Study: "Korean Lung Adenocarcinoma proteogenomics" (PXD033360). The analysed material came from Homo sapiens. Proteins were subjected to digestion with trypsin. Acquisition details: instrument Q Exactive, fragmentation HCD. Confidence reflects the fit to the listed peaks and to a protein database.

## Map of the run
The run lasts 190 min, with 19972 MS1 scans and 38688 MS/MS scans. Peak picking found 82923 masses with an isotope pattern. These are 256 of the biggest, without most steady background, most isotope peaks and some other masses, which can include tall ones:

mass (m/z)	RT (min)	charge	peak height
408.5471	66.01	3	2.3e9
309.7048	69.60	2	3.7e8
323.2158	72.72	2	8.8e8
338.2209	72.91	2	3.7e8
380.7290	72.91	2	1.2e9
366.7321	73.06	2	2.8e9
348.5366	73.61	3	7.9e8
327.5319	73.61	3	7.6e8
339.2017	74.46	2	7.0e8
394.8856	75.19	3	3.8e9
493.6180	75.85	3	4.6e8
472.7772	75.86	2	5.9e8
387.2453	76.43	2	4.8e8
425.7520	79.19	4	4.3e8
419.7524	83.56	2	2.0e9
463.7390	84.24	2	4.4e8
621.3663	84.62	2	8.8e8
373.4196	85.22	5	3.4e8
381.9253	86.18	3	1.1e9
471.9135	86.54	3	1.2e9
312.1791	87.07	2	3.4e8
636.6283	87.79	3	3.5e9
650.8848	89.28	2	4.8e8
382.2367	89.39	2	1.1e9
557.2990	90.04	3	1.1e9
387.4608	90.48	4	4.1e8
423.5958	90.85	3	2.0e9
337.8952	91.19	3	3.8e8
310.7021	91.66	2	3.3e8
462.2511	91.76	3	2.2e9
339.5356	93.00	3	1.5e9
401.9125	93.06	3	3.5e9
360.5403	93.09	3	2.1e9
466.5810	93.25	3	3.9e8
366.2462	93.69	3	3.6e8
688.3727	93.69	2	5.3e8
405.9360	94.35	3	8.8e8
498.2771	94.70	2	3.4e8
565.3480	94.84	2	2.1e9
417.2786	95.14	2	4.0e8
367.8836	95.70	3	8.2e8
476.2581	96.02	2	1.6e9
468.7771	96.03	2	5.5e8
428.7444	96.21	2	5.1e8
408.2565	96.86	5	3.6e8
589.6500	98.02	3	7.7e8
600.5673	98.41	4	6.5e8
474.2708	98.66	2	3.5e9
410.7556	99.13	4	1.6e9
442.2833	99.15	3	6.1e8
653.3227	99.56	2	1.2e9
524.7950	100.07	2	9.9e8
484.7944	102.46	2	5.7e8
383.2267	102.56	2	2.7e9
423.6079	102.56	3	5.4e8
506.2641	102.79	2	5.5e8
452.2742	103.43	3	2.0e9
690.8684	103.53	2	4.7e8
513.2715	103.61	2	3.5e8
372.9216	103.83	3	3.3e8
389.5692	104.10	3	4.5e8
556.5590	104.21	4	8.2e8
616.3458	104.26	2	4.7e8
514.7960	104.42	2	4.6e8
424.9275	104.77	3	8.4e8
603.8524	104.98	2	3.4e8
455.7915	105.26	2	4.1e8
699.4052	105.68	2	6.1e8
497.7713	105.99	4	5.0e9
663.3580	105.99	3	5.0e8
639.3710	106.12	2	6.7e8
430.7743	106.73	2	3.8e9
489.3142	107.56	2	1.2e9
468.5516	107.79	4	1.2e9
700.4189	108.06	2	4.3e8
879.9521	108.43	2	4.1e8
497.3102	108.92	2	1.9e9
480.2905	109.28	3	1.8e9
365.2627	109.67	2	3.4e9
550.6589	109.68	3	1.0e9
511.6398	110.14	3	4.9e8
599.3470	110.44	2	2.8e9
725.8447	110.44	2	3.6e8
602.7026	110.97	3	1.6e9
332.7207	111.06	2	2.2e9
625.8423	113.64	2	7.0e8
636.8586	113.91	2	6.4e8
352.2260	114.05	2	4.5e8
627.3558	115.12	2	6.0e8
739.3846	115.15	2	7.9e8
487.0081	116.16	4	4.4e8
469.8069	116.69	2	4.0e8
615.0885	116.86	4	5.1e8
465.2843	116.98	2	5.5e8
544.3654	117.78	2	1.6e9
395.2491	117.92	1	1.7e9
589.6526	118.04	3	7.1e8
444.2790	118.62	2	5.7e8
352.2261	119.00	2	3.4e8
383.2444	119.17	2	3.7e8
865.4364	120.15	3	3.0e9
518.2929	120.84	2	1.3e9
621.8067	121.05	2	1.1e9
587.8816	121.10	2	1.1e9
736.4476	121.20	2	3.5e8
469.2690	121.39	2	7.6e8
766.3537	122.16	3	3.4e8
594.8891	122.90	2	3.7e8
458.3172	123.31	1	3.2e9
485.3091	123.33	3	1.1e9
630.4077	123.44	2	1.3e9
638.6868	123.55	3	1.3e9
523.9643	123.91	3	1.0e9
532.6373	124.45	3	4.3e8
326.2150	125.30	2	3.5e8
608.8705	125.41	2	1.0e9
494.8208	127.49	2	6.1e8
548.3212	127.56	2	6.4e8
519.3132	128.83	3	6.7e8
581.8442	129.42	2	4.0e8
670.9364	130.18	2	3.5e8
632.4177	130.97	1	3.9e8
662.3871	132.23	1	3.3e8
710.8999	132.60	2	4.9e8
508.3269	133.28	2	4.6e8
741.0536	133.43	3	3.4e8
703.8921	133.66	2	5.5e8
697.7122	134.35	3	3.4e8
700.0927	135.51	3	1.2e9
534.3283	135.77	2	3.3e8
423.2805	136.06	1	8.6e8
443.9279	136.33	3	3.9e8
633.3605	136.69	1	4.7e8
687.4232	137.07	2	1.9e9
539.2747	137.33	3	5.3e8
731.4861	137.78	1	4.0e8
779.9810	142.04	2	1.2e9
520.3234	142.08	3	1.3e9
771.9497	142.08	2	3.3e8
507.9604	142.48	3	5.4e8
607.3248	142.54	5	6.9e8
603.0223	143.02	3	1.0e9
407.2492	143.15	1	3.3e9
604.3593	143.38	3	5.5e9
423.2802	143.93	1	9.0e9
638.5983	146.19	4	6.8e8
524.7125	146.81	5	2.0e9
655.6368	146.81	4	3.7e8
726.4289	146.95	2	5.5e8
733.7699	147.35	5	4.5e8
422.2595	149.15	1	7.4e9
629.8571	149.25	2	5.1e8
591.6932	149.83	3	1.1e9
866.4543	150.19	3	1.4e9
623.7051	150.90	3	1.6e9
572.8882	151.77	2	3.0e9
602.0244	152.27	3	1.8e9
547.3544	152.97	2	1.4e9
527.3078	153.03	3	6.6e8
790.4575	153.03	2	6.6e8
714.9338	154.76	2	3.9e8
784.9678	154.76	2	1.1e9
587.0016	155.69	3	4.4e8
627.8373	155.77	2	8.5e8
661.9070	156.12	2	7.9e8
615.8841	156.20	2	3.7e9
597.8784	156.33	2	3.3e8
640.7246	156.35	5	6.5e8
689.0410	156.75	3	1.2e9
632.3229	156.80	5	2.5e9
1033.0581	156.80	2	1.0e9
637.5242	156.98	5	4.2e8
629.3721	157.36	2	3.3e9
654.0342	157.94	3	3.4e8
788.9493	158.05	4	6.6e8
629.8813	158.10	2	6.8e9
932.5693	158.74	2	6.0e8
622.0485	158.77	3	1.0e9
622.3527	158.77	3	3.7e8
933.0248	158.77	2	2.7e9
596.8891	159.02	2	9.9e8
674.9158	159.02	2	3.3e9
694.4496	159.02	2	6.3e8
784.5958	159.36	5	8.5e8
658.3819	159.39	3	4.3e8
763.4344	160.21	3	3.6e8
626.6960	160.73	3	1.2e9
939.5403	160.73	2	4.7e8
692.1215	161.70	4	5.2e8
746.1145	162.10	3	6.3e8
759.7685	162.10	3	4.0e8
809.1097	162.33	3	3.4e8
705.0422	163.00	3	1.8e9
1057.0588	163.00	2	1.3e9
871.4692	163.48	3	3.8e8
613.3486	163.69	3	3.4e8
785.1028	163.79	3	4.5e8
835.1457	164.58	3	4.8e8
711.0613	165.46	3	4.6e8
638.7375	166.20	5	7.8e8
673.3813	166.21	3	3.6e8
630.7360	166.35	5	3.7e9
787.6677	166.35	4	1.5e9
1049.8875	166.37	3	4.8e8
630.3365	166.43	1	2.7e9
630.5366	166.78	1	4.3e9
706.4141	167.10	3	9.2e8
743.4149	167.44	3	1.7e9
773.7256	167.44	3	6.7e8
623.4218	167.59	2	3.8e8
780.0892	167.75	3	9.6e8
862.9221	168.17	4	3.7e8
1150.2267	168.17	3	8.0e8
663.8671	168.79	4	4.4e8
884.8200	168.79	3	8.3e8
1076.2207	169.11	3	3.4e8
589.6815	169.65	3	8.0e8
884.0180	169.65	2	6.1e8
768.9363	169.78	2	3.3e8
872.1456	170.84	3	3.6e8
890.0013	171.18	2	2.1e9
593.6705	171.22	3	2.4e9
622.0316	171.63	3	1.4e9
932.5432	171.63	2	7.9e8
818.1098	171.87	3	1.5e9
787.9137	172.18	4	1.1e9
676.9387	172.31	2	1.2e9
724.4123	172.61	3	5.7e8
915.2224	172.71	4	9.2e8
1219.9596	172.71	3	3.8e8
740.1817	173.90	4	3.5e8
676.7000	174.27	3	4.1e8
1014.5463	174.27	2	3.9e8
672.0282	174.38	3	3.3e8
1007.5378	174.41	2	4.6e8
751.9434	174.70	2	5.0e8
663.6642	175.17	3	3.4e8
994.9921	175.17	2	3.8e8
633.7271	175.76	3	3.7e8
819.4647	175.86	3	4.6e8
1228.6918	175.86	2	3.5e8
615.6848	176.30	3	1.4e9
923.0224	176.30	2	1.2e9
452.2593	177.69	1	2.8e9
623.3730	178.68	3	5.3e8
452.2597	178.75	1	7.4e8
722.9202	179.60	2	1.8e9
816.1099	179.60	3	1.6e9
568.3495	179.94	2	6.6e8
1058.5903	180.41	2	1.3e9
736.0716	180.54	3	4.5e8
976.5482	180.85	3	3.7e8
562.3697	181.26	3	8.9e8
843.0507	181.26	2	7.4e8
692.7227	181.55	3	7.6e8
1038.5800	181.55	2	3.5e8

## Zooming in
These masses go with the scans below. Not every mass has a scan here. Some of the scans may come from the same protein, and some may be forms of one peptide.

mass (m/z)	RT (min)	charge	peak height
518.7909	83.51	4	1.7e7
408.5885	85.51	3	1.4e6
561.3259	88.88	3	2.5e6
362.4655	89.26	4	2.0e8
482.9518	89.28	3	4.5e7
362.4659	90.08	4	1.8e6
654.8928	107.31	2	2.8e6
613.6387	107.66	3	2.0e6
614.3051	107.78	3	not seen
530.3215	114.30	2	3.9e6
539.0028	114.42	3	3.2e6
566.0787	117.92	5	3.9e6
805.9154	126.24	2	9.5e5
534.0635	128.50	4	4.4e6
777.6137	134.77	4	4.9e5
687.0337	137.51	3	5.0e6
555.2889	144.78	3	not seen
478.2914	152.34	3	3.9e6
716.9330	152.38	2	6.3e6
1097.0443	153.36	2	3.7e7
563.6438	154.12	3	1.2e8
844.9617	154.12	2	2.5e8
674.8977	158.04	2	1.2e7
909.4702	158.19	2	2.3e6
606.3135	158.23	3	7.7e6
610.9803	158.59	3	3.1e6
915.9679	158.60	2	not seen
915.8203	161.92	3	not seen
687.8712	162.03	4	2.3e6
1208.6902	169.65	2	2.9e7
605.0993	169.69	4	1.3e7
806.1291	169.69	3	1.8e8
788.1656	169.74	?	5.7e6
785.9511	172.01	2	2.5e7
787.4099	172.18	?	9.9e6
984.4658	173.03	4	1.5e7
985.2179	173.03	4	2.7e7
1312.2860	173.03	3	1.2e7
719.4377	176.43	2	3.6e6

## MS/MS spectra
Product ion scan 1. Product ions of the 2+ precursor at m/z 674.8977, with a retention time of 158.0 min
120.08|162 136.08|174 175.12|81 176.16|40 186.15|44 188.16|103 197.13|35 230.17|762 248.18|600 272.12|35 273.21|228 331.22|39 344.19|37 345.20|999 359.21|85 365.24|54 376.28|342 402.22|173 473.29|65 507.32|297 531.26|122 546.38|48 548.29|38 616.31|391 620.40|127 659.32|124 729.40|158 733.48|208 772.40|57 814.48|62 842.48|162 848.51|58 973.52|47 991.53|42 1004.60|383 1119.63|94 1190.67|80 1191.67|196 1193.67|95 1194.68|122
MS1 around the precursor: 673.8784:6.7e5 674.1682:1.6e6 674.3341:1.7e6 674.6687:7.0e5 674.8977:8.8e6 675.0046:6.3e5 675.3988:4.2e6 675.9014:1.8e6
Candidate: (+229.16)-N(+0.98)GVDLLMK(+229.16) [0.99]
Source protein: Actin-related protein 2/3 complex subunit 5 (ARPC5, O15511) (or a close relative)
Identified fragments: b1 at 345.20, tag ion at 230.17, b4 at 616.31, y7 at 1004.60, y1 at 376.28, y2 at 507.32, y4 at 733.48, b2 at 402.22, b6 at 842.48, b5 at 729.40, y3 at 620.40, a3 at 473.29, a6 at 814.48, y5 at 848.51, b7 at 973.52, internal GVD at 272.12

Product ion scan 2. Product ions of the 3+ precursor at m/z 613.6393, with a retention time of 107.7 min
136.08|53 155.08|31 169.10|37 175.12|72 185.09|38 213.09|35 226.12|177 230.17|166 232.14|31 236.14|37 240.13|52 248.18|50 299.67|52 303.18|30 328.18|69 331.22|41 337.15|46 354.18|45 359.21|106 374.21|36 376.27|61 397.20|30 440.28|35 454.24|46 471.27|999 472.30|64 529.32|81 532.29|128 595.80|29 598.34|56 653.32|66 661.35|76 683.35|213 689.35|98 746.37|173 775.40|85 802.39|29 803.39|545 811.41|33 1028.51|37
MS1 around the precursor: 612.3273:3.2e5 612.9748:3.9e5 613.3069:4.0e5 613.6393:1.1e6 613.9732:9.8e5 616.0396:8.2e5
Candidate: (+229.16)-ELGC(+57.02)GGPQQPDPAAGR [0.99]
Source protein: Soluble scavenger receptor cysteine-rich domain-containing protein SSC5D (SSC5D, A1L4H1)
Identified fragments: y5 at 471.27, b6 at 803.39, y7 at 683.35, internal PQ at 226.12, b5 at 746.37, tag ion at 230.17, b1 at 359.21, b4 at 689.35, a6 at 775.40, b3 at 529.32, a4 at 661.35, y1 at 175.12, b2 at 472.30, internal PAA at 240.13, y5-NH3 at 454.24, internal PQQ at 354.18, a1 at 331.22, internal PD-CO at 185.09, b8 at 1028.51, internal PA at 169.10, y5²⁺ at 236.14, y4 at 374.21, internal PD at 213.09, y8 at 811.41, y2 at 232.14, internal GP at 155.08, y8-H2O²⁺ at 397.20, y3 at 303.18

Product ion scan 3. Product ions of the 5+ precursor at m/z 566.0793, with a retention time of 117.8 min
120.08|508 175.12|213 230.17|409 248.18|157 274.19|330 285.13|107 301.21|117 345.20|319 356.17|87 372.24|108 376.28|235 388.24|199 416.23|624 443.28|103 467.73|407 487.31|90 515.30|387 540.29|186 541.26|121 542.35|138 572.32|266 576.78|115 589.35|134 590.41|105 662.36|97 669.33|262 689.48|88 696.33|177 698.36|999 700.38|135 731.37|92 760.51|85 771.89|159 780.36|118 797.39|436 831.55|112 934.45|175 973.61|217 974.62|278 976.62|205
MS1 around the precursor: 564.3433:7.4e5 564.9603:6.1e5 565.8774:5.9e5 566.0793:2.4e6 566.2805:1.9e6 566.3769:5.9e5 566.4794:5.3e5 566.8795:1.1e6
Candidate: (+229.16)-DAVGQPPRETDFMAFHQEHEVR via the M+1 peak [0.99]
Source protein: SUN domain-containing protein 1 (SUN1, O94901)
Identified fragments: b11²⁺ at 698.36, b2 at 416.23, imm(F) at 120.08, y6 at 797.39, tag ion at 230.17, y7²⁺ at 467.73, b3 at 515.30, y2 at 274.19, b1 at 345.20, b4 at 572.32, y5 at 669.33, y1 at 175.12, a2 at 388.24, y4 at 540.29, internal PPRETD at 696.33, y7 at 934.45, b12²⁺ at 771.89, b5 at 700.38, y8²⁺ at 541.26, y6-NH3 at 780.36, y9²⁺ at 576.78, internal FH at 285.13, a3 at 487.31, internal AFH at 356.17

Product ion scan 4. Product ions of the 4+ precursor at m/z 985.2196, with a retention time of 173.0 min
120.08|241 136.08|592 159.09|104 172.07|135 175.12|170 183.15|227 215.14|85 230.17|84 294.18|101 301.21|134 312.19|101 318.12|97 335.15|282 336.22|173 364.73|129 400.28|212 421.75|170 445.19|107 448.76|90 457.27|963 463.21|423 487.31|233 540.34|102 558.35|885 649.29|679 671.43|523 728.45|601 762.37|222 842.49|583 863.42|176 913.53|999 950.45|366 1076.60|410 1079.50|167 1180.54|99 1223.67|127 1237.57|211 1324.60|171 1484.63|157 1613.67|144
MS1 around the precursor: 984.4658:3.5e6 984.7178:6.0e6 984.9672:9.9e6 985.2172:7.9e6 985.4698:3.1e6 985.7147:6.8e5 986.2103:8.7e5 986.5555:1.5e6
Candidate: (+229.16)-AVSALGNAYFGSGSGPITLDDVEC(+57.02)SGTESTLWQC(+57.02)R via the M+3 peak [0.99]
Source protein: Scavenger receptor cysteine-rich domain-containing protein DMBT1 (DMBT1, Q9UGM3)
Identified fragments: b8 at 913.53, b4 at 558.35, y4 at 649.29, b6 at 728.45, imm(Y) at 136.08, b7 at 842.49, b5 at 671.43, y3 at 463.21, b9 at 1076.60, y7 at 950.45, y2 at 335.15, imm(F) at 120.08, b3 at 487.31, y5 at 762.37, b2 at 400.28, y10 at 1237.57, y6 at 863.42, y11 at 1324.60, y1 at 175.12, y8 at 1079.50, y12 at 1484.63, y13 at 1613.67, internal GN at 172.07, b1 at 301.21, b10 at 1223.67, internal TLDD at 445.19, imm(W) at 159.09, b4-H2O at 540.34, internal PIT-H2O at 294.18, internal PIT at 312.19, y9 at 1180.54, y2-NH3 at 318.12, internal IT at 215.14, tag ion at 230.17

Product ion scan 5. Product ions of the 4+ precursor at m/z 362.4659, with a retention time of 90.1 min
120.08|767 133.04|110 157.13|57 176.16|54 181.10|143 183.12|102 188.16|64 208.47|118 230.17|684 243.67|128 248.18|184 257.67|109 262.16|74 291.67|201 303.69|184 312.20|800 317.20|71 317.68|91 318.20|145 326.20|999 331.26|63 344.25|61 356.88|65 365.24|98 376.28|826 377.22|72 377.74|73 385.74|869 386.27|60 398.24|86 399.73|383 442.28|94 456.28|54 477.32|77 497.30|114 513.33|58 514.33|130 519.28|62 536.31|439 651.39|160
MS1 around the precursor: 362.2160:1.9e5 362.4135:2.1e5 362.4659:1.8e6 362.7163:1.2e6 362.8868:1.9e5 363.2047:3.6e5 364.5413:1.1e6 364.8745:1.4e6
Candidate: (+229.16)-RQHFLC(+57.02)K(+229.16) [0.99]
Source protein: Regenerating islet-derived protein 4 (REG4, Q9BYZ8)
Identified fragments: b3²⁺ at 326.20, y1 at 376.28, imm(F) at 120.08, tag ion at 230.17, y2 at 536.31, b4²⁺ at 399.73, b3 at 651.39, b2 at 514.33, b2-NH3 at 497.30, imm(C(cam)) at 133.04, b2²⁺ at 257.67, b3-NH3²⁺ at 317.68, y2-NH3 at 519.28, b1 at 386.27, b5²⁺ at 456.28

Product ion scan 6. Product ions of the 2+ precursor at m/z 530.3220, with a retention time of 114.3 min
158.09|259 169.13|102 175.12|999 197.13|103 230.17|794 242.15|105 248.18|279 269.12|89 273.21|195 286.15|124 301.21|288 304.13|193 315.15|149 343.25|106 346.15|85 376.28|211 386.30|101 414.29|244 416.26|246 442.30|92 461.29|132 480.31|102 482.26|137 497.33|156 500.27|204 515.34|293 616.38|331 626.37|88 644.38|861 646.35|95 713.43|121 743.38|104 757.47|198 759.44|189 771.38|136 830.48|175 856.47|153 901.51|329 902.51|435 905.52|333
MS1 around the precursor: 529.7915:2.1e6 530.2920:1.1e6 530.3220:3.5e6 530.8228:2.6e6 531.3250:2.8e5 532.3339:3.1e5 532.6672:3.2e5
Candidate: (+229.16)-ALTELQR [0.99]
Source protein: E3 ubiquitin-protein ligase RNF31 (RNF31, Q96EP0)
Identified fragments: y1 at 175.12, b4 at 644.38, tag ion at 230.17, b3 at 515.34, b1 at 301.21, y1-NH3 at 158.09, y3 at 416.26, b2 at 414.29, b5 at 757.47, a1 at 273.21, y6 at 759.44, b3-H2O at 497.33, y2-NH3 at 286.15, internal LQ at 242.15, a2 at 386.30, y5 at 646.35, b4-H2O at 626.37

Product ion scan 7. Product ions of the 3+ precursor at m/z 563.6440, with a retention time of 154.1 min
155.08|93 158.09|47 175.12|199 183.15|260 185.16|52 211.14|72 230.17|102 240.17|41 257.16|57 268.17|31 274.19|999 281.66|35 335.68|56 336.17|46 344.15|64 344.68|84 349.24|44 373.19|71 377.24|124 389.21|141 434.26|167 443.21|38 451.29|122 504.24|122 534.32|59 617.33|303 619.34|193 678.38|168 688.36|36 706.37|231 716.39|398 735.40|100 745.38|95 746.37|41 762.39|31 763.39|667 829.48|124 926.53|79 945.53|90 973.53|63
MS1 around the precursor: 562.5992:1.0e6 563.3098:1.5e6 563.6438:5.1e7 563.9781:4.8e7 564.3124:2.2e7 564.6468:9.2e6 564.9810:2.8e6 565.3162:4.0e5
Candidate: (+229.16)-FGQGSGPIVLDDVR [0.99]
Source protein: Scavenger receptor cysteine-rich domain-containing protein DMBT1 (DMBT1, Q9UGM3)
Identified fragments: y2 at 274.19, b6 at 763.39, y6 at 716.39, y5 at 617.33, internal PI-CO at 183.15, b5 at 706.37, y1 at 175.12, b4 at 619.34, a5 at 678.38, b2 at 434.26, y3 at 389.21, b1 at 377.24, y7 at 829.48, y4 at 504.24, tag ion at 230.17, a6 at 735.40, b6-H2O at 745.38, internal GP at 155.08, a8 at 945.53, y8 at 926.53, internal PI at 211.14, internal LDD at 344.15, b8 at 973.53, a3 at 534.32, y2-NH3 at 257.16, y1-NH3 at 158.09, a1 at 349.24, b6-NH3 at 746.37, internal VLDD at 443.21, b5-H2O at 688.36, internal GPI at 268.17

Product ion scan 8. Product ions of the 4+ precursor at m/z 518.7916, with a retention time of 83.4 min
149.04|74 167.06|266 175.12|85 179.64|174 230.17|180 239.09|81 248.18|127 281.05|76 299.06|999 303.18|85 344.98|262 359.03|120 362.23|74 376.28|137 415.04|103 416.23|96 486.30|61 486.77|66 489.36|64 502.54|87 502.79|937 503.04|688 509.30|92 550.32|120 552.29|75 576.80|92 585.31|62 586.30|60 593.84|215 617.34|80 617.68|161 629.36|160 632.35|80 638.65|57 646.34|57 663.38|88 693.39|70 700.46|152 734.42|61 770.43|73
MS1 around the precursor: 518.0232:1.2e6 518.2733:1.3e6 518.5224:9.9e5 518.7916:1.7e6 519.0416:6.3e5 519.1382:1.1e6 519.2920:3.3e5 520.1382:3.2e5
Candidate: (+229.16)-RM(+15.99)GPGAASGGERPNLK(+229.16) [0.99]
Source protein: Ras-related protein Rab-1B (RAB1B, Q9H0U4)
Identified fragments: prec-CH4SO⁴⁺ at 502.79, prec-CH4SO⁴⁺ isotope at 503.04, y9²⁺ at 593.84, tag ion at 230.17, y10²⁺ at 629.36, y4 at 700.46, y1 at 376.28, y8²⁺ at 550.32, y14²⁺ at 770.43, y12²⁺ at 693.39, y2 at 489.36

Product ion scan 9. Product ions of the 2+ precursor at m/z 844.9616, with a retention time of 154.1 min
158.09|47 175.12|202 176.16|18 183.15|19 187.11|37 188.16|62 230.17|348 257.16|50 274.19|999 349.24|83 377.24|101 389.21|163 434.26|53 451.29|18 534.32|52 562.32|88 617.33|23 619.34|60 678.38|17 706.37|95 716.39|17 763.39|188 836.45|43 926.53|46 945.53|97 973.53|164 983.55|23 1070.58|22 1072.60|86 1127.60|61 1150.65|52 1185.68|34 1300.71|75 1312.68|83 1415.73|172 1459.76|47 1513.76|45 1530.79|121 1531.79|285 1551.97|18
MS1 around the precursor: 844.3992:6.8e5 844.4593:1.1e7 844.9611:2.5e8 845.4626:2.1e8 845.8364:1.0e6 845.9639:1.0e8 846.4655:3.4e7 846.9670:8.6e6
The same neutral mass as scan 7, at another charge and at about the same time. Shared peaks include scan 7's b6, b8, y1, y2, y3, y5, y6 and y8.
Candidate: (+229.16)-FGQGSGPIVLDDVR [0.99]
Source protein: Scavenger receptor cysteine-rich domain-containing protein DMBT1 (DMBT1, Q9UGM3)
Identified fragments: y2 at 274.19, tag ion at 230.17, y1 at 175.12, b6 at 763.39, b12 at 1415.73, b8 at 973.53, y3 at 389.21, b1 at 377.24, a8 at 945.53, b5 at 706.37, b3 at 562.32, b9 at 1072.60, y13 at 1312.68, a1 at 349.24, b11 at 1300.71, y11 at 1127.60, b4 at 619.34, b2 at 434.26, a3 at 534.32, y2-NH3 at 257.16, y1-NH3 at 158.09, y8 at 926.53, prec-NH3²⁺ at 836.45, b10 at 1185.68, y5 at 617.33, y9 at 983.55, y10 at 1070.58, y6 at 716.39

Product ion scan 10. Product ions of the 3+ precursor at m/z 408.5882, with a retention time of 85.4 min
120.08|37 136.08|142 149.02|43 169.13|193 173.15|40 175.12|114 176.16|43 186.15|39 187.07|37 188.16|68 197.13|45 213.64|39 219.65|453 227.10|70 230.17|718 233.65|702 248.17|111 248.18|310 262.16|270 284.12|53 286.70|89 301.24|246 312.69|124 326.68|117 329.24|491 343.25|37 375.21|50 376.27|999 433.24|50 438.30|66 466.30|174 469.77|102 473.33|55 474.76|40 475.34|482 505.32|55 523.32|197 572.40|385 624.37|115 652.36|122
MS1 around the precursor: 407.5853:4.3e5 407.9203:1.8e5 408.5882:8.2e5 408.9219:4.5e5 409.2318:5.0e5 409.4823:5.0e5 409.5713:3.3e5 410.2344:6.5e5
Candidate: (+229.16)-VHGEPVK(+229.16) [0.99]
Source protein: SUN domain-containing protein 1 (SUN1, O94901)
Identified fragments: y1 at 376.27, tag ion at 230.17, b2²⁺ at 233.65, b1 at 329.24, y2 at 475.34, y3 at 572.40, b3²⁺ at 262.16, a1 at 301.24, b3 at 523.32, internal PV-CO at 169.13, b2 at 466.30, b4 at 652.36, b4²⁺ at 326.68, a4 at 624.37, y3²⁺ at 286.70, internal EP at 227.10, a2 at 438.30, internal GEP at 284.12, b5²⁺ at 375.21, internal PV at 197.13, internal GE at 187.07

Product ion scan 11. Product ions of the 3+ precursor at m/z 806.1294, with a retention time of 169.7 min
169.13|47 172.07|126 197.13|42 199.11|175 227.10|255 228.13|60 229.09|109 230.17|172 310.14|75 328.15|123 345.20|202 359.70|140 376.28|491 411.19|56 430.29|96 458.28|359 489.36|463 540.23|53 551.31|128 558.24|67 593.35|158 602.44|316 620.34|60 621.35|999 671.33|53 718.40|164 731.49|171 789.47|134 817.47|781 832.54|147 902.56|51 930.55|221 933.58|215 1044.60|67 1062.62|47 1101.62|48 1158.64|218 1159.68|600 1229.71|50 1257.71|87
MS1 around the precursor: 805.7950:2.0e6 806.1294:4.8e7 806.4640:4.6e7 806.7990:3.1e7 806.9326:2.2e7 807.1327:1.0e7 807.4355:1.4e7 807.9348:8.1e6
Candidate: (+229.16)-DLYPVINGGVPETTELLK(+229.16) [0.99]
Source protein: Aldehyde dehydrogenase, dimeric NADP-preferring (ALDH3A1, P30838)
Identified fragments: b3 at 621.35, b5 at 817.47, y8 at 1159.68, y1 at 376.28, y2 at 489.36, b2 at 458.28, y3 at 602.44, internal PE at 227.10, b6 at 930.55, b9 at 1158.64, y6 at 933.58, b1 at 345.20, internal PE-CO at 199.11, tag ion at 230.17, y4 at 731.49, b4 at 718.40, a3 at 593.35, y5 at 832.54, a5 at 789.47, internal NG at 172.07, internal PET at 328.15, internal NGG at 229.09, a2 at 430.29, b10 at 1257.71, internal PET-H2O at 310.14, b7 at 1044.60, internal PETTE at 558.24, internal IN at 228.13, internal PETTEL at 671.33, a6 at 902.56, a10 at 1229.71, b8 at 1101.62, internal PV-CO at 169.13, y7 at 1062.62, internal PV at 197.13

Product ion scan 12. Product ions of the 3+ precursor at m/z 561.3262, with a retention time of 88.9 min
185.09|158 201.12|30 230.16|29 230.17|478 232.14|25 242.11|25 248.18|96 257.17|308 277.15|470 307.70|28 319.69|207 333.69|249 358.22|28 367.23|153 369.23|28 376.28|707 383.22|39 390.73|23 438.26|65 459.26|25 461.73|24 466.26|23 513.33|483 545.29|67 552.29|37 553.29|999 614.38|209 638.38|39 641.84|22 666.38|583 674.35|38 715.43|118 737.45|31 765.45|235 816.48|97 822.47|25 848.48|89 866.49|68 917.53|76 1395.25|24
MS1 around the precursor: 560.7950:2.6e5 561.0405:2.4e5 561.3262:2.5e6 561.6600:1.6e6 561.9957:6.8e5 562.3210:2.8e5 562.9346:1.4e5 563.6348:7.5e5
Candidate: (+229.16)-HADIVTTTTHK(+229.16) [0.99]
Source protein: Serine hydroxymethyltransferase, mitochondrial (SHMT2, P34897)
Identified fragments: b3 at 553.29, y1 at 376.28, b4 at 666.38, y2 at 513.33, tag ion at 230.17, b3²⁺ at 277.15, y2²⁺ at 257.17, b4²⁺ at 333.69, b5 at 765.45, y3 at 614.38, b1 at 367.23, y4 at 715.43, y5 at 816.48, b6-H2O at 848.48, y6 at 917.53, b6 at 866.49, b2 at 438.26, a4 at 638.38, b5²⁺ at 383.22, a5 at 737.45, internal VT at 201.12, y3²⁺ at 307.70, y4²⁺ at 358.22, y6²⁺ at 459.26

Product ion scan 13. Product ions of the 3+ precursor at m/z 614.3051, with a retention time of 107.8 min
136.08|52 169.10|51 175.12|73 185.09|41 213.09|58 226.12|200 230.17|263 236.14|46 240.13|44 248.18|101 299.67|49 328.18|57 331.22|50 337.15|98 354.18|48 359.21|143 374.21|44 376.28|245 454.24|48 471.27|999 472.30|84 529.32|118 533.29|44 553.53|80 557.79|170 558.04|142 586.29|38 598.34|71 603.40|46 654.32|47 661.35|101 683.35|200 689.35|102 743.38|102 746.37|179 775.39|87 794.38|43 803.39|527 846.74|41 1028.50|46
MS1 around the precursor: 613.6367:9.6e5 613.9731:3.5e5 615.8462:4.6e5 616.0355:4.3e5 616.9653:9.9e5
Candidate: (+229.16)-ELGC(+57.02)GGPQQPDPAAGR via the M+2 peak [0.98]
Source protein: Soluble scavenger receptor cysteine-rich domain-containing protein SSC5D (SSC5D, A1L4H1)
Identified fragments: y5 at 471.27, b6 at 803.39, tag ion at 230.17, y7 at 683.35, internal PQ at 226.12, b5 at 746.37, b1 at 359.21, b3 at 529.32, b4 at 689.35, a4 at 661.35, a6 at 775.39, b2 at 472.30, y1 at 175.12, internal PD at 213.09, internal PA at 169.10, a1 at 331.22, internal PQQ at 354.18, y5-NH3 at 454.24, b8 at 1028.50, y5²⁺ at 236.14, y4 at 374.21, internal PAA at 240.13, y8-NH3 at 794.38, internal PD-CO at 185.09, y6 at 586.29

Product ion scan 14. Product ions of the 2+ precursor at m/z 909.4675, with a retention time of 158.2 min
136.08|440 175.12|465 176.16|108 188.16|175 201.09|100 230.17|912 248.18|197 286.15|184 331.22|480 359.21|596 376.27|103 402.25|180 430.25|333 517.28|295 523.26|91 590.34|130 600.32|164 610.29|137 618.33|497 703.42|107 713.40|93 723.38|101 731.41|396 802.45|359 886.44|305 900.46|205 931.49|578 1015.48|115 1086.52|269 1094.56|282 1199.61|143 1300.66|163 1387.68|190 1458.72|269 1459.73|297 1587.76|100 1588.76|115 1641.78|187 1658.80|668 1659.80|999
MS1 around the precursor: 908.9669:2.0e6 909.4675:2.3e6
Candidate: (+229.16)-EASTIAEYISGYQR via the M+1 peak [0.99]
Source protein: Regenerating islet-derived protein 4 (REG4, Q9BYZ8)
Identified fragments: tag ion at 230.17, b1 at 359.21, b7 at 931.49, b4 at 618.33, a1 at 331.22, y1 at 175.12, imm(Y) at 136.08, b5 at 731.41, b6 at 802.45, b2 at 430.25, y7 at 886.44, y13 isotope at 1459.73, b3 at 517.28, b8 at 1094.56, y13 at 1458.72, y9 at 1086.52, y12 at 1387.68, y2-NH3 at 286.15, a2 at 402.25, b4-H2O at 600.32, y11 at 1300.66, y10 at 1199.61, y5 at 610.29, a4 at 590.34, y8 at 1015.48, a5 at 703.42, y6 at 723.38, internal AE at 201.09, b5-H2O at 713.40, y4 at 523.26

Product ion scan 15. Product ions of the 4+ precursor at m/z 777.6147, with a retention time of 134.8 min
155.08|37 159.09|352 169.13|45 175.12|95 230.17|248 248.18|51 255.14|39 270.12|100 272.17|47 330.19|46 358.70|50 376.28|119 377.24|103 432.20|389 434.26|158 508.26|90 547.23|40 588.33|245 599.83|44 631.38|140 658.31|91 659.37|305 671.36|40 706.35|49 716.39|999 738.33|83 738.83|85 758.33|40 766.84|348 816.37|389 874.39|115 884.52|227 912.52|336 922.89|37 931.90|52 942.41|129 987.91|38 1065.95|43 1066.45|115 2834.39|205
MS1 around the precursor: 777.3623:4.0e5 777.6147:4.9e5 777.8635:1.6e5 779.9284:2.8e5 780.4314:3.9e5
Candidate: (+229.16)-FGPGAGPVWM(+15.99)DDVGC(+57.02)GGGEQALRDC(+57.02)PR via the M+1 peak [0.80]; or (+229.16)-FGPGAGPVW(+15.99)MDDVGC(+57.02)GGGEQALRDC(+57.02)PR via the M+1 peak [0.05]
Too few site-determining ions to place the modification firmly.
Source protein: Soluble scavenger receptor cysteine-rich domain-containing protein SSC5D (SSC5D, A1L4H1)
Identified fragments under the best match: b6 at 716.39, y15²⁺ at 816.37, y3 at 432.20, imm(W) at 159.09, y14²⁺ at 766.84, b8 at 912.52, b5 at 659.37, tag ion at 230.17, b4 at 588.33, a8 at 884.52, b2 at 434.26, a5 at 631.38, b1 at 377.24, y1 at 175.12, y12²⁺ at 658.31, y8²⁺ at 508.26, y13²⁺ isotope at 738.83, y13²⁺ at 738.33, y2 at 272.17, y14-NH3²⁺ at 758.33, y4 at 547.23, y2-NH3 at 255.14, y17-NH3²⁺ at 922.89, internal GP at 155.08

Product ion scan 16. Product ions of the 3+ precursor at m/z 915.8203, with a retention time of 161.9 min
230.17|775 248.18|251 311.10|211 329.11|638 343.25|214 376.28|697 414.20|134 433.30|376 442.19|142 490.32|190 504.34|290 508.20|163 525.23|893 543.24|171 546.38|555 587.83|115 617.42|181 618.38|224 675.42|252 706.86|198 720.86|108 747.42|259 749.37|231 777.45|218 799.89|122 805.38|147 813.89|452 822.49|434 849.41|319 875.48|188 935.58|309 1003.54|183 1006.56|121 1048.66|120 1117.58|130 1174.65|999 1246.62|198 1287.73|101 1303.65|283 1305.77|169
Candidate: (+229.16)-LFQEQQNEGHGEALLFEGIK(+229.16) [0.90]
Source protein: Protein-arginine deiminase type-4 (PADI4, Q9UM07)
Identified fragments: tag ion at 230.17, y1 at 376.28, y3 at 546.38, b12²⁺ at 813.89, y5 at 822.49, b13²⁺ at 849.41, y6 at 935.58, b9 at 1303.65, b4 at 747.42, y4 at 675.42, b11²⁺ at 749.37, b3 at 618.38, b1 at 343.25, b8 at 1246.62, b2 at 490.32, b5 at 875.48, b6 at 1003.54, y10 at 1305.77, b12-NH3²⁺ at 805.38, b7 at 1117.58, y7 at 1048.66, b10²⁺ at 720.86

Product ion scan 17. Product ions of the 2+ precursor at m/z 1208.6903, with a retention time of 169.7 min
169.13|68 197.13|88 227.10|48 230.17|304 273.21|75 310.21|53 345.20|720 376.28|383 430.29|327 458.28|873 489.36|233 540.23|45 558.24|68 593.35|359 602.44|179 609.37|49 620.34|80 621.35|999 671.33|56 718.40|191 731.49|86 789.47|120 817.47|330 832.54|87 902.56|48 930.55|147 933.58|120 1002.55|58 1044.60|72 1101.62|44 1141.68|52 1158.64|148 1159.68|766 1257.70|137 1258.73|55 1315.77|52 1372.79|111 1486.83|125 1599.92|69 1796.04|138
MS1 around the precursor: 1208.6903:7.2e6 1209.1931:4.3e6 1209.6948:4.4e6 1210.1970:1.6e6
The same neutral mass as scan 11, at another charge and at about the same time. Recurring here: scan 11's b10, y1, y2, y3, y4, y5, y6 and y8.
Candidate: (+229.16)-DLYPVINGGVPETTELLK(+229.16) [0.99]
Source protein: Aldehyde dehydrogenase, dimeric NADP-preferring (ALDH3A1, P30838)
Identified fragments: b3 at 621.35, b2 at 458.28, y8 at 1159.68, b1 at 345.20, y1 at 376.28, a3 at 593.35, b5 at 817.47, a2 at 430.29, tag ion at 230.17, y2 at 489.36, b4 at 718.40, y3 at 602.44, b9 at 1158.64, b6 at 930.55, y15 at 1796.04, b10 at 1257.70, y12 at 1486.83, y6 at 933.58, a5 at 789.47, y11 at 1372.79, internal PV at 197.13, y5 at 832.54, y4 at 731.49, b7 at 1044.60, y13 at 1599.92, internal PV-CO at 169.13, internal PETTE at 558.24, internal PETTEL at 671.33, internal PVI at 310.21, y10 at 1315.77, y8-H2O at 1141.68, a6 at 902.56, internal PE at 227.10, b8 at 1101.62

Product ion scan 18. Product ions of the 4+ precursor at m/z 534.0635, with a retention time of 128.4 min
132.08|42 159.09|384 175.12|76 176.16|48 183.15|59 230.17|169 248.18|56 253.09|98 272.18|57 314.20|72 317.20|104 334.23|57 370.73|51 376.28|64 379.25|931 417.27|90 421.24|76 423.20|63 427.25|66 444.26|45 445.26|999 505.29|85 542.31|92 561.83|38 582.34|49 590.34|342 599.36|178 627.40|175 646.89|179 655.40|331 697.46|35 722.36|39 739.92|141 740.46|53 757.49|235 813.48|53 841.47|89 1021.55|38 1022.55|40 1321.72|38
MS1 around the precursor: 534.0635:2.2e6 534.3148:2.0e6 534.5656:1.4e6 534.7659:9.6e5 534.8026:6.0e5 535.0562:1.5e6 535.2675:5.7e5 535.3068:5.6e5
Candidate: (+229.16)-SQPIWIGLHDPQK(+229.16)R [0.99]
Source protein: Regenerating islet-derived protein 4 (REG4, Q9BYZ8)
Identified fragments: b2 at 445.26, y4²⁺ at 379.25, imm(W) at 159.09, y8²⁺ at 590.34, b4 at 655.40, y4 at 757.49, y9²⁺ at 646.89, a4 at 627.40, tag ion at 230.17, y10²⁺ at 739.92, b1 at 317.20, internal HD at 253.09, b3 at 542.31, a2 at 417.27, b5 at 841.47, y6²⁺ at 505.29, y1 at 175.12, b2-H2O at 427.25, internal GLHD at 423.20, y4-NH3 at 740.46, a5 at 813.48, y4-NH3²⁺ at 370.73, y7²⁺ at 561.83

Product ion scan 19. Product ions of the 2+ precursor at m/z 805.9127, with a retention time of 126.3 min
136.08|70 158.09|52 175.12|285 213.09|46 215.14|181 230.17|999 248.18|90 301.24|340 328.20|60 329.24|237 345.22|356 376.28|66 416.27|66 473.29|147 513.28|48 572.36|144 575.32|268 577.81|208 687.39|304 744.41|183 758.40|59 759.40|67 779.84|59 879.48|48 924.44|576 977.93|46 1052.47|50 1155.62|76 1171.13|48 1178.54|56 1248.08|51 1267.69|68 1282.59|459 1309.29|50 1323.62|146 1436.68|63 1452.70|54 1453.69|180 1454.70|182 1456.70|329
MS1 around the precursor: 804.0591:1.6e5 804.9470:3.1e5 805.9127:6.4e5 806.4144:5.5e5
Candidate: (+229.16)-VSGVDGYETEGIR [0.99]
Source protein: DNA replication licensing factor MCM6 (MCM6, Q14566)
Identified fragments: tag ion at 230.17, y8 at 924.44, y12 at 1282.59, y3 at 345.22, a1 at 301.24, b5 at 687.39, y1 at 175.12, y5 at 575.32, b1 at 329.24, b6 at 744.41, b3 at 473.29, b11 at 1323.62, b4 at 572.36, imm(Y) at 136.08, b2 at 416.27, y3-NH3 at 328.20, y11-NH3 at 1178.54, y1-NH3 at 158.09

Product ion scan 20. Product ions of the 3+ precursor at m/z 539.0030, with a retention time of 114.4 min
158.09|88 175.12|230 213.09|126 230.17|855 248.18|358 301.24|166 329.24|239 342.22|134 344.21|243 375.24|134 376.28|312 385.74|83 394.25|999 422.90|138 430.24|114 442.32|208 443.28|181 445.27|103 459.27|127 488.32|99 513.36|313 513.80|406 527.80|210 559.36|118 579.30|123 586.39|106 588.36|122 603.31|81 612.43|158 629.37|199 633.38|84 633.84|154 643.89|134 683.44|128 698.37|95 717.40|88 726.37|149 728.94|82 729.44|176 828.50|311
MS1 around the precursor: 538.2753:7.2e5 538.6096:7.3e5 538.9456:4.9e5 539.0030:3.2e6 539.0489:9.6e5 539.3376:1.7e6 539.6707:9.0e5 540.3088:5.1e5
Candidate: (+229.16)-VLAVTDSPARK(+229.16) [0.99]
Source protein: Solute carrier organic anion transporter family member 2B1 (SLCO2B1, O94956)
Identified fragments: y5²⁺ at 394.25, tag ion at 230.17, b3 at 513.36, y1 at 376.28, b6 at 828.50, b1 at 329.24, b2 at 442.32, a1 at 301.24, b4 at 612.43, y10²⁺ at 643.89, y4-NH3²⁺ at 342.22, y4-NH3 at 683.44, y3-NH3 at 586.39, y5-NH3²⁺ at 385.74

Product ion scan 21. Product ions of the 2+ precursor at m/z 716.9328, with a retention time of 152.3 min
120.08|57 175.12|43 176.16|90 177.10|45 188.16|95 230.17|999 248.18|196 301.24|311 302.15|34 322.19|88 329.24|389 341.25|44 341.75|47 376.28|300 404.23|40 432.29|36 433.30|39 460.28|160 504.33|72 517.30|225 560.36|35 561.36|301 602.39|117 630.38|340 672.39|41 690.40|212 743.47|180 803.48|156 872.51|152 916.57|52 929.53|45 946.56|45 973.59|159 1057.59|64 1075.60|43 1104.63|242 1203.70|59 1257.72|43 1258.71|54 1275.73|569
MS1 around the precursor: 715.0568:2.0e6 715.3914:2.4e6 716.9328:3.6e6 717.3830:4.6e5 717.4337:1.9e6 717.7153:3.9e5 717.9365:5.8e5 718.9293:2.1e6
Candidate: (+229.16)-VMGLIEGQK(+229.16) [0.99]
Source protein: Aldehyde dehydrogenase, dimeric NADP-preferring (ALDH3A1, P30838)
Identified fragments: tag ion at 230.17, b1 at 329.24, b4 at 630.38, a1 at 301.24, y3 at 561.36, y1 at 376.28, y8 at 1104.63, b3 at 517.30, y4 at 690.40, b5 at 743.47, b2 at 460.28, y7 at 973.59, y5 at 803.48, b6 at 872.51, a4 at 602.39, y2 at 504.33, b8 at 1057.59, y6 at 916.57, b7 at 929.53, y4-H2O at 672.39, a2 at 432.29, internal MGL at 302.15

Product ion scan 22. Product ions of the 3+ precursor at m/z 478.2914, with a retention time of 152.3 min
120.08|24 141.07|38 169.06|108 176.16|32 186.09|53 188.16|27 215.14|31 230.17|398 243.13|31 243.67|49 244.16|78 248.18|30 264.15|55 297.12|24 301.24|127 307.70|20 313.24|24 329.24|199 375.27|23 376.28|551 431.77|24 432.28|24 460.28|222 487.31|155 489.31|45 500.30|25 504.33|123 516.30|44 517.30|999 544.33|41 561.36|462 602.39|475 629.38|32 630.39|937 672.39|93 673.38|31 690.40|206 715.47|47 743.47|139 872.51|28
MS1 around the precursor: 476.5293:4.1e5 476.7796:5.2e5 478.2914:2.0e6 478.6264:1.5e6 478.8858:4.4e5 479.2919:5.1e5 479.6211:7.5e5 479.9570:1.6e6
Same neutral mass as scan 21, in a different charge state and at about the same time. Shared peaks include scan 21's b3, b4, b5, b6, y1, y2, y3 and y4.
Candidate: (+229.16)-VMGLIEGQK(+229.16) [0.99]
Source protein: Aldehyde dehydrogenase, dimeric NADP-preferring (ALDH3A1, P30838)
Identified fragments: b3 at 517.30, b4 at 630.39, y1 at 376.28, a4 at 602.39, y3 at 561.36, tag ion at 230.17, b2 at 460.28, y4 at 690.40, b1 at 329.24, y2-NH3 at 487.31, b5 at 743.47, a1 at 301.24, y2 at 504.33, y4-H2O at 672.39, y2-NH3²⁺ at 244.16, internal GQ at 186.09, a5 at 715.47, a3 at 489.31, y3-NH3 at 544.33, internal IE-CO at 215.14, internal IE at 243.13, b6 at 872.51, a2 at 432.28

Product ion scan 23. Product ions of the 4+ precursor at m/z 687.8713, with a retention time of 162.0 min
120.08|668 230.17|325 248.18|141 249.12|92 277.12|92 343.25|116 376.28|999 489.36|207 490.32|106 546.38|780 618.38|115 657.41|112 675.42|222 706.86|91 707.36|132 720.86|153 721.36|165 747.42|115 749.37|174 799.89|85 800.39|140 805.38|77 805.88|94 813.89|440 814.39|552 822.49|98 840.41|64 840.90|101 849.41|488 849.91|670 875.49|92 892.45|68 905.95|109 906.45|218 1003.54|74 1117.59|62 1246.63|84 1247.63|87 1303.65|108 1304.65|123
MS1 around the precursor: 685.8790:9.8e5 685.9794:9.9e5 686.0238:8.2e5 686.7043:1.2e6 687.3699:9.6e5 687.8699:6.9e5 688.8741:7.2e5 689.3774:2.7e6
Candidate: (+229.16)-LFQEQQNEGHGEALLFEGIK(+229.16) via the M+3 peak [0.99]
Source protein: Protein-arginine deiminase type-4 (PADI4, Q9UM07)
Identified fragments: y1 at 376.28, y3 at 546.38, b13²⁺ isotope at 849.91, imm(F) at 120.08, b12²⁺ isotope at 814.39, b13²⁺ at 849.41, b12²⁺ at 813.89, tag ion at 230.17, y4 at 675.42, b14²⁺ isotope at 906.45, y2 at 489.36, b11²⁺ at 749.37, b10²⁺ isotope at 721.36, b10²⁺ at 720.86, b9 isotope at 1304.65, b1 at 343.25, b3 at 618.38, b4 at 747.42, y4-H2O at 657.41, b14²⁺ at 905.95, b9 at 1303.65, b2 at 490.32, b13-NH3²⁺ at 840.90, y5 at 822.49, b12-NH3²⁺ isotope at 805.88, internal FE-CO at 249.12, internal FE at 277.12, b5 at 875.49, b8 isotope at 1247.63, b8 at 1246.63, b12-NH3²⁺ at 805.38, b6 at 1003.54, b13-H2O²⁺ at 840.41, b7 at 1117.59

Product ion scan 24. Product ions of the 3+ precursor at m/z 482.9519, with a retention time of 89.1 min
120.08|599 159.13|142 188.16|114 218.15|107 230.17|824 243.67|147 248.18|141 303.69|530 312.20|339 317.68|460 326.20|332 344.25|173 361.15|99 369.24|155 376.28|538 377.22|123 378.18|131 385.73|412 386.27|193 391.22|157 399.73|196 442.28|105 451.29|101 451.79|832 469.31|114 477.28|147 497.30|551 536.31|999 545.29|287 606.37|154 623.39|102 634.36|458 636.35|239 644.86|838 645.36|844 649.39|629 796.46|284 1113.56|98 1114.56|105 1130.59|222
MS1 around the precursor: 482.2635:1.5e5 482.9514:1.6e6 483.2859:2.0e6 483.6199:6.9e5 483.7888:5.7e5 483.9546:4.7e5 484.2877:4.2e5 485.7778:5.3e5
Same neutral mass as scan 5, in a different charge state. The peaks in common include that scan's b1, b3²⁺, b4²⁺, y1 and y2.
Candidate: (+229.16)-RQHFLC(+57.02)K(+229.16) [0.99]
Source protein: Regenerating islet-derived protein 4 (REG4, Q9BYZ8)
Identified fragments: y2 at 536.31, tag ion at 230.17, y3 at 649.39, imm(F) at 120.08, b2-NH3 at 497.30, y1 at 376.28, b3-NH3²⁺ at 317.68, b3-NH3 at 634.36, b3²⁺ at 326.20, y4 at 796.46, b4²⁺ at 399.73, b1 at 386.27, b4-NH3²⁺ at 391.22, prec-NH3³⁺ at 477.28, a3 at 623.39

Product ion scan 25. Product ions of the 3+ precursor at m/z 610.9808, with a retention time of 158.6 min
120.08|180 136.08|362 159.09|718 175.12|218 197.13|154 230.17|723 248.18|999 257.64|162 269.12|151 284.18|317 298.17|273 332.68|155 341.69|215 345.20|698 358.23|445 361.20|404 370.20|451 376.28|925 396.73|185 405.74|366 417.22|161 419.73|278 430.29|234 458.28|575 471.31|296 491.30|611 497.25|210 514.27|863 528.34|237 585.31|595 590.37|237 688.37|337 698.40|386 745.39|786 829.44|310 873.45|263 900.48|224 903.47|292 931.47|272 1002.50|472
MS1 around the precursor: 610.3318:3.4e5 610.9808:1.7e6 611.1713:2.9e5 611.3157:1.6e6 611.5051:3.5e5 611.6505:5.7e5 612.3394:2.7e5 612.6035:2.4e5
Candidate: (+229.16)-QLGC(+57.02)GWAMLAPGNAR [0.99]
Source protein: Scavenger receptor cysteine-rich domain-containing protein DMBT1 (DMBT1, Q9UGM3)
Identified fragments: y5 at 514.27, b5 at 745.39, tag ion at 230.17, imm(W) at 159.09, y6 at 585.31, b7 at 1002.50, b1 at 358.23, y7 at 698.40, b4 at 688.37, y8 at 829.44, b2 at 471.31, a6 at 903.47, b6 at 931.47, b3 at 528.34, y9 at 900.48, y1 at 175.12, y5-NH3 at 497.25, y5²⁺ at 257.64, y4 at 417.22, internal PGN at 269.12

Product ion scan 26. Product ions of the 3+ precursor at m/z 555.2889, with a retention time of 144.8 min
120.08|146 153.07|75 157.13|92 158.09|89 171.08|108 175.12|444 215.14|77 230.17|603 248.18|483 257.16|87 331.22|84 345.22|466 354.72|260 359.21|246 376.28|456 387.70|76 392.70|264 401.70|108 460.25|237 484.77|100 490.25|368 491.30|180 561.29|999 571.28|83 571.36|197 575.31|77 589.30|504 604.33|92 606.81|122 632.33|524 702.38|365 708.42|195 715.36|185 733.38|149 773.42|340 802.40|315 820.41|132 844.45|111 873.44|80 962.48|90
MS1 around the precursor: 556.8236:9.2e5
Candidate: (+229.16)-EMAATSAAIEDAVR [0.99]
Source protein: Huntingtin-interacting protein 1-related protein (HIP1R, O75146)
Identified fragments: b3 at 561.29, tag ion at 230.17, b4 at 632.33, y5 at 589.30, y3 at 345.22, y1 at 175.12, b2 at 490.25, y6 at 702.38, y7 at 773.42, b6-H2O at 802.40, b1 at 359.21, y4 at 460.25, b5-H2O at 715.36, b5 at 733.38, b6 at 820.41, y8 at 844.45, a4 at 604.33, b8 at 962.48, y1-NH3 at 158.09, y2-NH3 at 257.16, a1 at 331.22, y5-H2O at 571.28, b7-H2O at 873.44

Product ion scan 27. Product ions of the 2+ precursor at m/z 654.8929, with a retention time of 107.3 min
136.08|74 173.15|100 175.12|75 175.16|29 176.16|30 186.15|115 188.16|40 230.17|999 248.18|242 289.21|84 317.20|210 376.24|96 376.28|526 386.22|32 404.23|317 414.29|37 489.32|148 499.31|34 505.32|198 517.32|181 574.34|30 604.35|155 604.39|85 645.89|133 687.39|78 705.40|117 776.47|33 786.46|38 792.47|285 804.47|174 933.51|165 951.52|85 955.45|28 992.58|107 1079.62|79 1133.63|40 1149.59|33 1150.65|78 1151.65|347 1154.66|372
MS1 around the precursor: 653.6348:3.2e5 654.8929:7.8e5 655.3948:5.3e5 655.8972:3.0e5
Candidate: (+229.16)-SSISTVEK(+229.16) [0.99]
Source protein: Solute carrier organic anion transporter family member 2B1 (SLCO2B1, O94956)
Identified fragments: tag ion at 230.17, y1 at 376.28, b2 at 404.23, y5 at 792.47, b1 at 317.20, y2 at 505.32, b3 at 517.32, b6 at 804.47, b7 at 933.51, b4 at 604.35, a3 at 489.32, prec-H2O²⁺ at 645.89, b5 at 705.40, y7 at 992.58, a2 at 376.24, y3 at 604.39, a1 at 289.21, b5-H2O at 687.39, b6-H2O at 786.46, b3-H2O at 499.31, a6 at 776.47, b2-H2O at 386.22

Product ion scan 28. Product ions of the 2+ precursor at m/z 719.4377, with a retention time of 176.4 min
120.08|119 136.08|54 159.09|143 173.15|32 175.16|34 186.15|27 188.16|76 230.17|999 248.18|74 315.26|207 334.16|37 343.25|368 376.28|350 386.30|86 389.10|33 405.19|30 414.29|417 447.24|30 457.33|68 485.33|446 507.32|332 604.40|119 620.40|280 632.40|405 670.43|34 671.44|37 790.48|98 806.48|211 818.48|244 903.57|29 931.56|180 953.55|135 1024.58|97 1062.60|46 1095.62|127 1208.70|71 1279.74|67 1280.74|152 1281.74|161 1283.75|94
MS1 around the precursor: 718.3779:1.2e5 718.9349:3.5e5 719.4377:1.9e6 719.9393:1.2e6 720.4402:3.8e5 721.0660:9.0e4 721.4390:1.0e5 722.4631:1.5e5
Candidate: (+229.16)-LAAFWLMK(+229.16) [0.99]
Source protein: Regulator of microtubule dynamics protein 1 (RMDN1, Q96DB5)
Identified fragments: tag ion at 230.17, b3 at 485.33, b2 at 414.29, b4 at 632.40, b1 at 343.25, y1 at 376.28, y2 at 507.32, y3 at 620.40, b5 at 818.48, y4 at 806.48, a1 at 315.26, b6 at 931.56, imm(W) at 159.09, y5 at 953.55, y7 at 1095.62, a4 at 604.40, imm(F) at 120.08, a5 at 790.48, y6 at 1024.58, a2 at 386.30, a3 at 457.33, b7 at 1062.60, internal FW at 334.16, internal AFW at 405.19, internal FWL at 447.24, a6 at 903.57

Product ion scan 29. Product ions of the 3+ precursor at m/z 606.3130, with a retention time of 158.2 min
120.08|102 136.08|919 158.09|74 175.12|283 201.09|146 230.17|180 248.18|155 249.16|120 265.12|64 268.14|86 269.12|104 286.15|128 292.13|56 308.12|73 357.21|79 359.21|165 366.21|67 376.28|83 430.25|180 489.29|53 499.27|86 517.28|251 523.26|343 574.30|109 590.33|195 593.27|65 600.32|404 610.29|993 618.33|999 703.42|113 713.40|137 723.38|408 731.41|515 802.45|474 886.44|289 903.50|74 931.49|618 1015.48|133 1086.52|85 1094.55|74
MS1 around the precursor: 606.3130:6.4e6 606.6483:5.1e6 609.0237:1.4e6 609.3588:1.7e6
Candidate: (+229.16)-EASTIAEYISGYQR [0.99]
Source protein: Regenerating islet-derived protein 4 (REG4, Q9BYZ8)
Identified fragments: b4 at 618.33, y5 at 610.29, imm(Y) at 136.08, b7 at 931.49, b5 at 731.41, b6 at 802.45, y6 at 723.38, y4 at 523.26, y7 at 886.44, y1 at 175.12, b3 at 517.28, a4 at 590.33, tag ion at 230.17, b2 at 430.25, b1 at 359.21, internal AE at 201.09, b5-H2O at 713.40, y8 at 1015.48, y2-NH3 at 286.15, a5 at 703.42, b3-H2O at 499.27, y9 at 1086.52, y1-NH3 at 158.09, a7 at 903.50, b8 at 1094.55, internal SGY at 308.12, y5-NH3 at 593.27, internal YQ at 292.13, a3 at 489.29

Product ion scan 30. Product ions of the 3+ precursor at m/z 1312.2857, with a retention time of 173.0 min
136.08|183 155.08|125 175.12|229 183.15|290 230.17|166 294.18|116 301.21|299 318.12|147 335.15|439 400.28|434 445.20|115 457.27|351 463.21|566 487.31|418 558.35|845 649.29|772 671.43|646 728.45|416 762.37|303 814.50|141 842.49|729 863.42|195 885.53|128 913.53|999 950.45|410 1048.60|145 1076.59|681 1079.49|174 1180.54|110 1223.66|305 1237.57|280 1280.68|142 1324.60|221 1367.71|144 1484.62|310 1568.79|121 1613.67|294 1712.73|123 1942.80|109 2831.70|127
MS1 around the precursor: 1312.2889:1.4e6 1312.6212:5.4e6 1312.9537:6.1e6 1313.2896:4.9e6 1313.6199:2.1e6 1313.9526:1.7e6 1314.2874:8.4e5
Candidate: (+229.16)-AVSALGNAYFGSGSGPITLDDVEC(+57.02)SGTESTLWQC(+57.02)R [0.99]
Source protein: Scavenger receptor cysteine-rich domain-containing protein DMBT1 (DMBT1, Q9UGM3)
Identified fragments: b8 at 913.53, b4 at 558.35, y4 at 649.29, b7 at 842.49, b9 at 1076.59, b5 at 671.43, y3 at 463.21, y2 at 335.15, b2 at 400.28, b3 at 487.31, b6 at 728.45, y7 at 950.45, y12 at 1484.62, b10 at 1223.66, y5 at 762.37, b1 at 301.21, y13 at 1613.67, y10 at 1237.57, y1 at 175.12, y11 at 1324.60, y6 at 863.42, imm(Y) at 136.08, y8 at 1079.49, tag ion at 230.17, y2-NH3 at 318.12, a9 at 1048.60, b12 at 1367.71, b11 at 1280.68, a7 at 814.50, a8 at 885.53, internal GP at 155.08, y14 at 1712.73, b15 at 1568.79, y3-H2O at 445.20, y9 at 1180.54, y16 at 1942.80

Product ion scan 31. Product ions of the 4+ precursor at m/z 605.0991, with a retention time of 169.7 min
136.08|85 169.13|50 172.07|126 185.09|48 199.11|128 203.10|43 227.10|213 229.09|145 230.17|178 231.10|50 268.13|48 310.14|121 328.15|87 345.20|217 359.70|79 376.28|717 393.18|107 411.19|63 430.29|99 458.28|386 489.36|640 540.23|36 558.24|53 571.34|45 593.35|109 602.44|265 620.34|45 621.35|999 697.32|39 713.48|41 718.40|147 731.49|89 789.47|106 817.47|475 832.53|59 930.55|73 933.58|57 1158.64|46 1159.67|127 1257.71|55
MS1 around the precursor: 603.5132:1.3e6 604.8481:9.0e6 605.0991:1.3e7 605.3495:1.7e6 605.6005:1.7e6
Candidate: (+229.16)-DLYPVINGGVPETTELLK(+229.16) via the M+1 peak [0.99]
Source protein: Aldehyde dehydrogenase, dimeric NADP-preferring (ALDH3A1, P30838)
Identified fragments: b3 at 621.35, y1 at 376.28, y2 at 489.36, b5 at 817.47, b2 at 458.28, y3 at 602.44, b1 at 345.20, internal PE at 227.10, tag ion at 230.17, b4 at 718.40, internal NGG at 229.09, internal PE-CO at 199.11, y8 at 1159.67, internal NG at 172.07, internal PET-H2O at 310.14, a3 at 593.35, a5 at 789.47, a2 at 430.29, y4 at 731.49, internal PET at 328.15, imm(Y) at 136.08, b6 at 930.55, y5 at 832.53, y6 at 933.58, b10 at 1257.71, internal PETTE at 558.24, internal ET at 231.10, internal TT-H2O at 185.09, b9 at 1158.64, y8-H2O²⁺ at 571.34, internal TT at 203.10, y4-H2O at 713.48

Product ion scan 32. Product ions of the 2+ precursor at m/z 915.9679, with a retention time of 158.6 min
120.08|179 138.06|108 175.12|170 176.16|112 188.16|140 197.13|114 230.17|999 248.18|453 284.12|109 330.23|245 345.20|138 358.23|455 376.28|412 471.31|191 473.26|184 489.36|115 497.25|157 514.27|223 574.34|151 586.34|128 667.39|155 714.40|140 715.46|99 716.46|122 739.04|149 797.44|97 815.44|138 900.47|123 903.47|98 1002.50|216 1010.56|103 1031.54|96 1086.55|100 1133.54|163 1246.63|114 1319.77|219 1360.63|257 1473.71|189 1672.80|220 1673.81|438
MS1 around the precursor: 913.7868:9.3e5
Same neutral mass as scan 25, in a different charge state and at about the same time. Recurring here: scan 25's b1, b2, b7, y1, y5 and y9.
Candidate: (+229.16)-QLGC(+57.02)GWAMLAPGNAR [0.99]
Source protein: Scavenger receptor cysteine-rich domain-containing protein DMBT1 (DMBT1, Q9UGM3)
Identified fragments: tag ion at 230.17, b1 at 358.23, y13 at 1360.63, a1 at 330.23, y5 at 514.27, b7 at 1002.50, b2 at 471.31, y14 at 1473.71, y1 at 175.12, b8 at 1133.54, y5-NH3 at 497.25, y9 at 900.47, b9 at 1246.63, y10 at 1086.55

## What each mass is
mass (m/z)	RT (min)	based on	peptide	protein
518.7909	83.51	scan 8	(+229.16)-RM(+15.99)GPGAASGGERPNLK(+229.16)	RAB1B
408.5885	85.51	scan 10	(+229.16)-VHGEPVK(+229.16)	SUN1
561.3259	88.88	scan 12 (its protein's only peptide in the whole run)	(+229.16)-HADIVTTTTHK(+229.16)	SHMT2 (rests on one peptide)
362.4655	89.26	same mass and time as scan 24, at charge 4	(+229.16)-RQHFLC(+57.02)K(+229.16)	REG4
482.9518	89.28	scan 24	(+229.16)-RQHFLC(+57.02)K(+229.16)	REG4
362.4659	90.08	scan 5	(+229.16)-RQHFLC(+57.02)K(+229.16)	REG4
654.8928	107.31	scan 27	(+229.16)-SSISTVEK(+229.16)	SLCO2B1
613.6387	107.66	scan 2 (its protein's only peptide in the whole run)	(+229.16)-ELGC(+57.02)GGPQQPDPAAGR	SSC5D (rests on one peptide)
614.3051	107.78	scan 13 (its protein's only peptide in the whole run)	(+229.16)-ELGC(+57.02)GGPQQPDPAAGR via the M+2 peak	SSC5D (rests on one peptide)
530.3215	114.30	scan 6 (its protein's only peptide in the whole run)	(+229.16)-ALTELQR	RNF31 (rests on one peptide)
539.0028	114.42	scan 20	(+229.16)-VLAVTDSPARK(+229.16)	SLCO2B1
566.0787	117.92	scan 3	(+229.16)-DAVGQPPRETDFMAFHQEHEVR via the M+1 peak	SUN1
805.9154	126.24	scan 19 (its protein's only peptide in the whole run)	(+229.16)-VSGVDGYETEGIR	MCM6 (rests on one peptide)
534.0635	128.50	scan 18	(+229.16)-SQPIWIGLHDPQK(+229.16)R	REG4
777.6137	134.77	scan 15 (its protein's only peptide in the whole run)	(+229.16)-FGPGAGPVWM(+15.99)DDVGC(+57.02)GGGEQALRDC(+57.02)PR via the M+1 peak (site uncertain)	SSC5D (rests on one peptide)
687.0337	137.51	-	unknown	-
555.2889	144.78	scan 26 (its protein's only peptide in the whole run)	(+229.16)-EMAATSAAIEDAVR	HIP1R (rests on one peptide)
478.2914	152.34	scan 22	(+229.16)-VMGLIEGQK(+229.16)	ALDH3A1
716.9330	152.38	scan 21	(+229.16)-VMGLIEGQK(+229.16)	ALDH3A1
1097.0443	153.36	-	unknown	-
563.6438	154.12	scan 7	(+229.16)-FGQGSGPIVLDDVR	DMBT1
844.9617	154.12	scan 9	(+229.16)-FGQGSGPIVLDDVR	DMBT1
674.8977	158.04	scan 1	(+229.16)-N(+0.98)GVDLLMK(+229.16)	ARPC5 (or a close relative)
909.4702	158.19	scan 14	(+229.16)-EASTIAEYISGYQR via the M+1 peak	REG4
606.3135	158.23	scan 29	(+229.16)-EASTIAEYISGYQR	REG4
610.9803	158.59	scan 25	(+229.16)-QLGC(+57.02)GWAMLAPGNAR	DMBT1
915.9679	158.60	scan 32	(+229.16)-QLGC(+57.02)GWAMLAPGNAR	DMBT1
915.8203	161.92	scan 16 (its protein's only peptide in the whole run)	(+229.16)-LFQEQQNEGHGEALLFEGIK(+229.16)	PADI4 (rests on one peptide)
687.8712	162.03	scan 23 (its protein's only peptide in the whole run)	(+229.16)-LFQEQQNEGHGEALLFEGIK(+229.16) via the M+3 peak	PADI4 (rests on one peptide)
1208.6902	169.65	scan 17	(+229.16)-DLYPVINGGVPETTELLK(+229.16)	ALDH3A1
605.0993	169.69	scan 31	(+229.16)-DLYPVINGGVPETTELLK(+229.16) via the M+1 peak	ALDH3A1
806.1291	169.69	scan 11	(+229.16)-DLYPVINGGVPETTELLK(+229.16)	ALDH3A1
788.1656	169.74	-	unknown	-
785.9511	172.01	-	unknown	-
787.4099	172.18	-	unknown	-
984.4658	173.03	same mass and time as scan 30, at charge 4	(+229.16)-AVSALGNAYFGSGSGPITLDDVEC(+57.02)SGTESTLWQC(+57.02)R	DMBT1
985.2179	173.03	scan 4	(+229.16)-AVSALGNAYFGSGSGPITLDDVEC(+57.02)SGTESTLWQC(+57.02)R via the M+3 peak	DMBT1
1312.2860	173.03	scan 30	(+229.16)-AVSALGNAYFGSGSGPITLDDVEC(+57.02)SGTESTLWQC(+57.02)R	DMBT1
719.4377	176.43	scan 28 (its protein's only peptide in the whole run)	(+229.16)-LAAFWLMK(+229.16)	RMDN1 (rests on one peptide)

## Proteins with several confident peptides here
- Scans 2, 13 and 15: 2 peptides of Soluble scavenger receptor cysteine-rich domain-containing protein SSC5D (SSC5D, A1L4H1). These scans cover residues 253-279 and 507-522 of its 1573 residues.
- Scans 3 and 10: 2 peptides of SUN domain-containing protein 1 (SUN1, O94901). These scans cover residues 413-434 and 779-785 of its 785 residues.
- Scans 4, 7, 9, 25, 30 and 32: 3 peptides of Scavenger receptor cysteine-rich domain-containing protein DMBT1 (DMBT1, Q9UGM3). These scans cover residues 289-302, 534-548 and 1932-1966 of its 2413 residues.
- Scans 5, 14, 18, 24 and 29: 3 peptides of Regenerating islet-derived protein 4 (REG4, Q9BYZ8). These scans cover residues 75-102 and 149-155 of its 158 residues.
- Scans 11, 17, 21, 22 and 31: 2 peptides of Aldehyde dehydrogenase, dimeric NADP-preferring (ALDH3A1, P30838). These scans cover residues 161-178 and 294-302 of its 453 residues.
- Scans 20 and 27: 2 peptides of Solute carrier organic anion transporter family member 2B1 (SLCO2B1, O94956). These scans cover residues 71-78 and 314-324 of its 709 residues.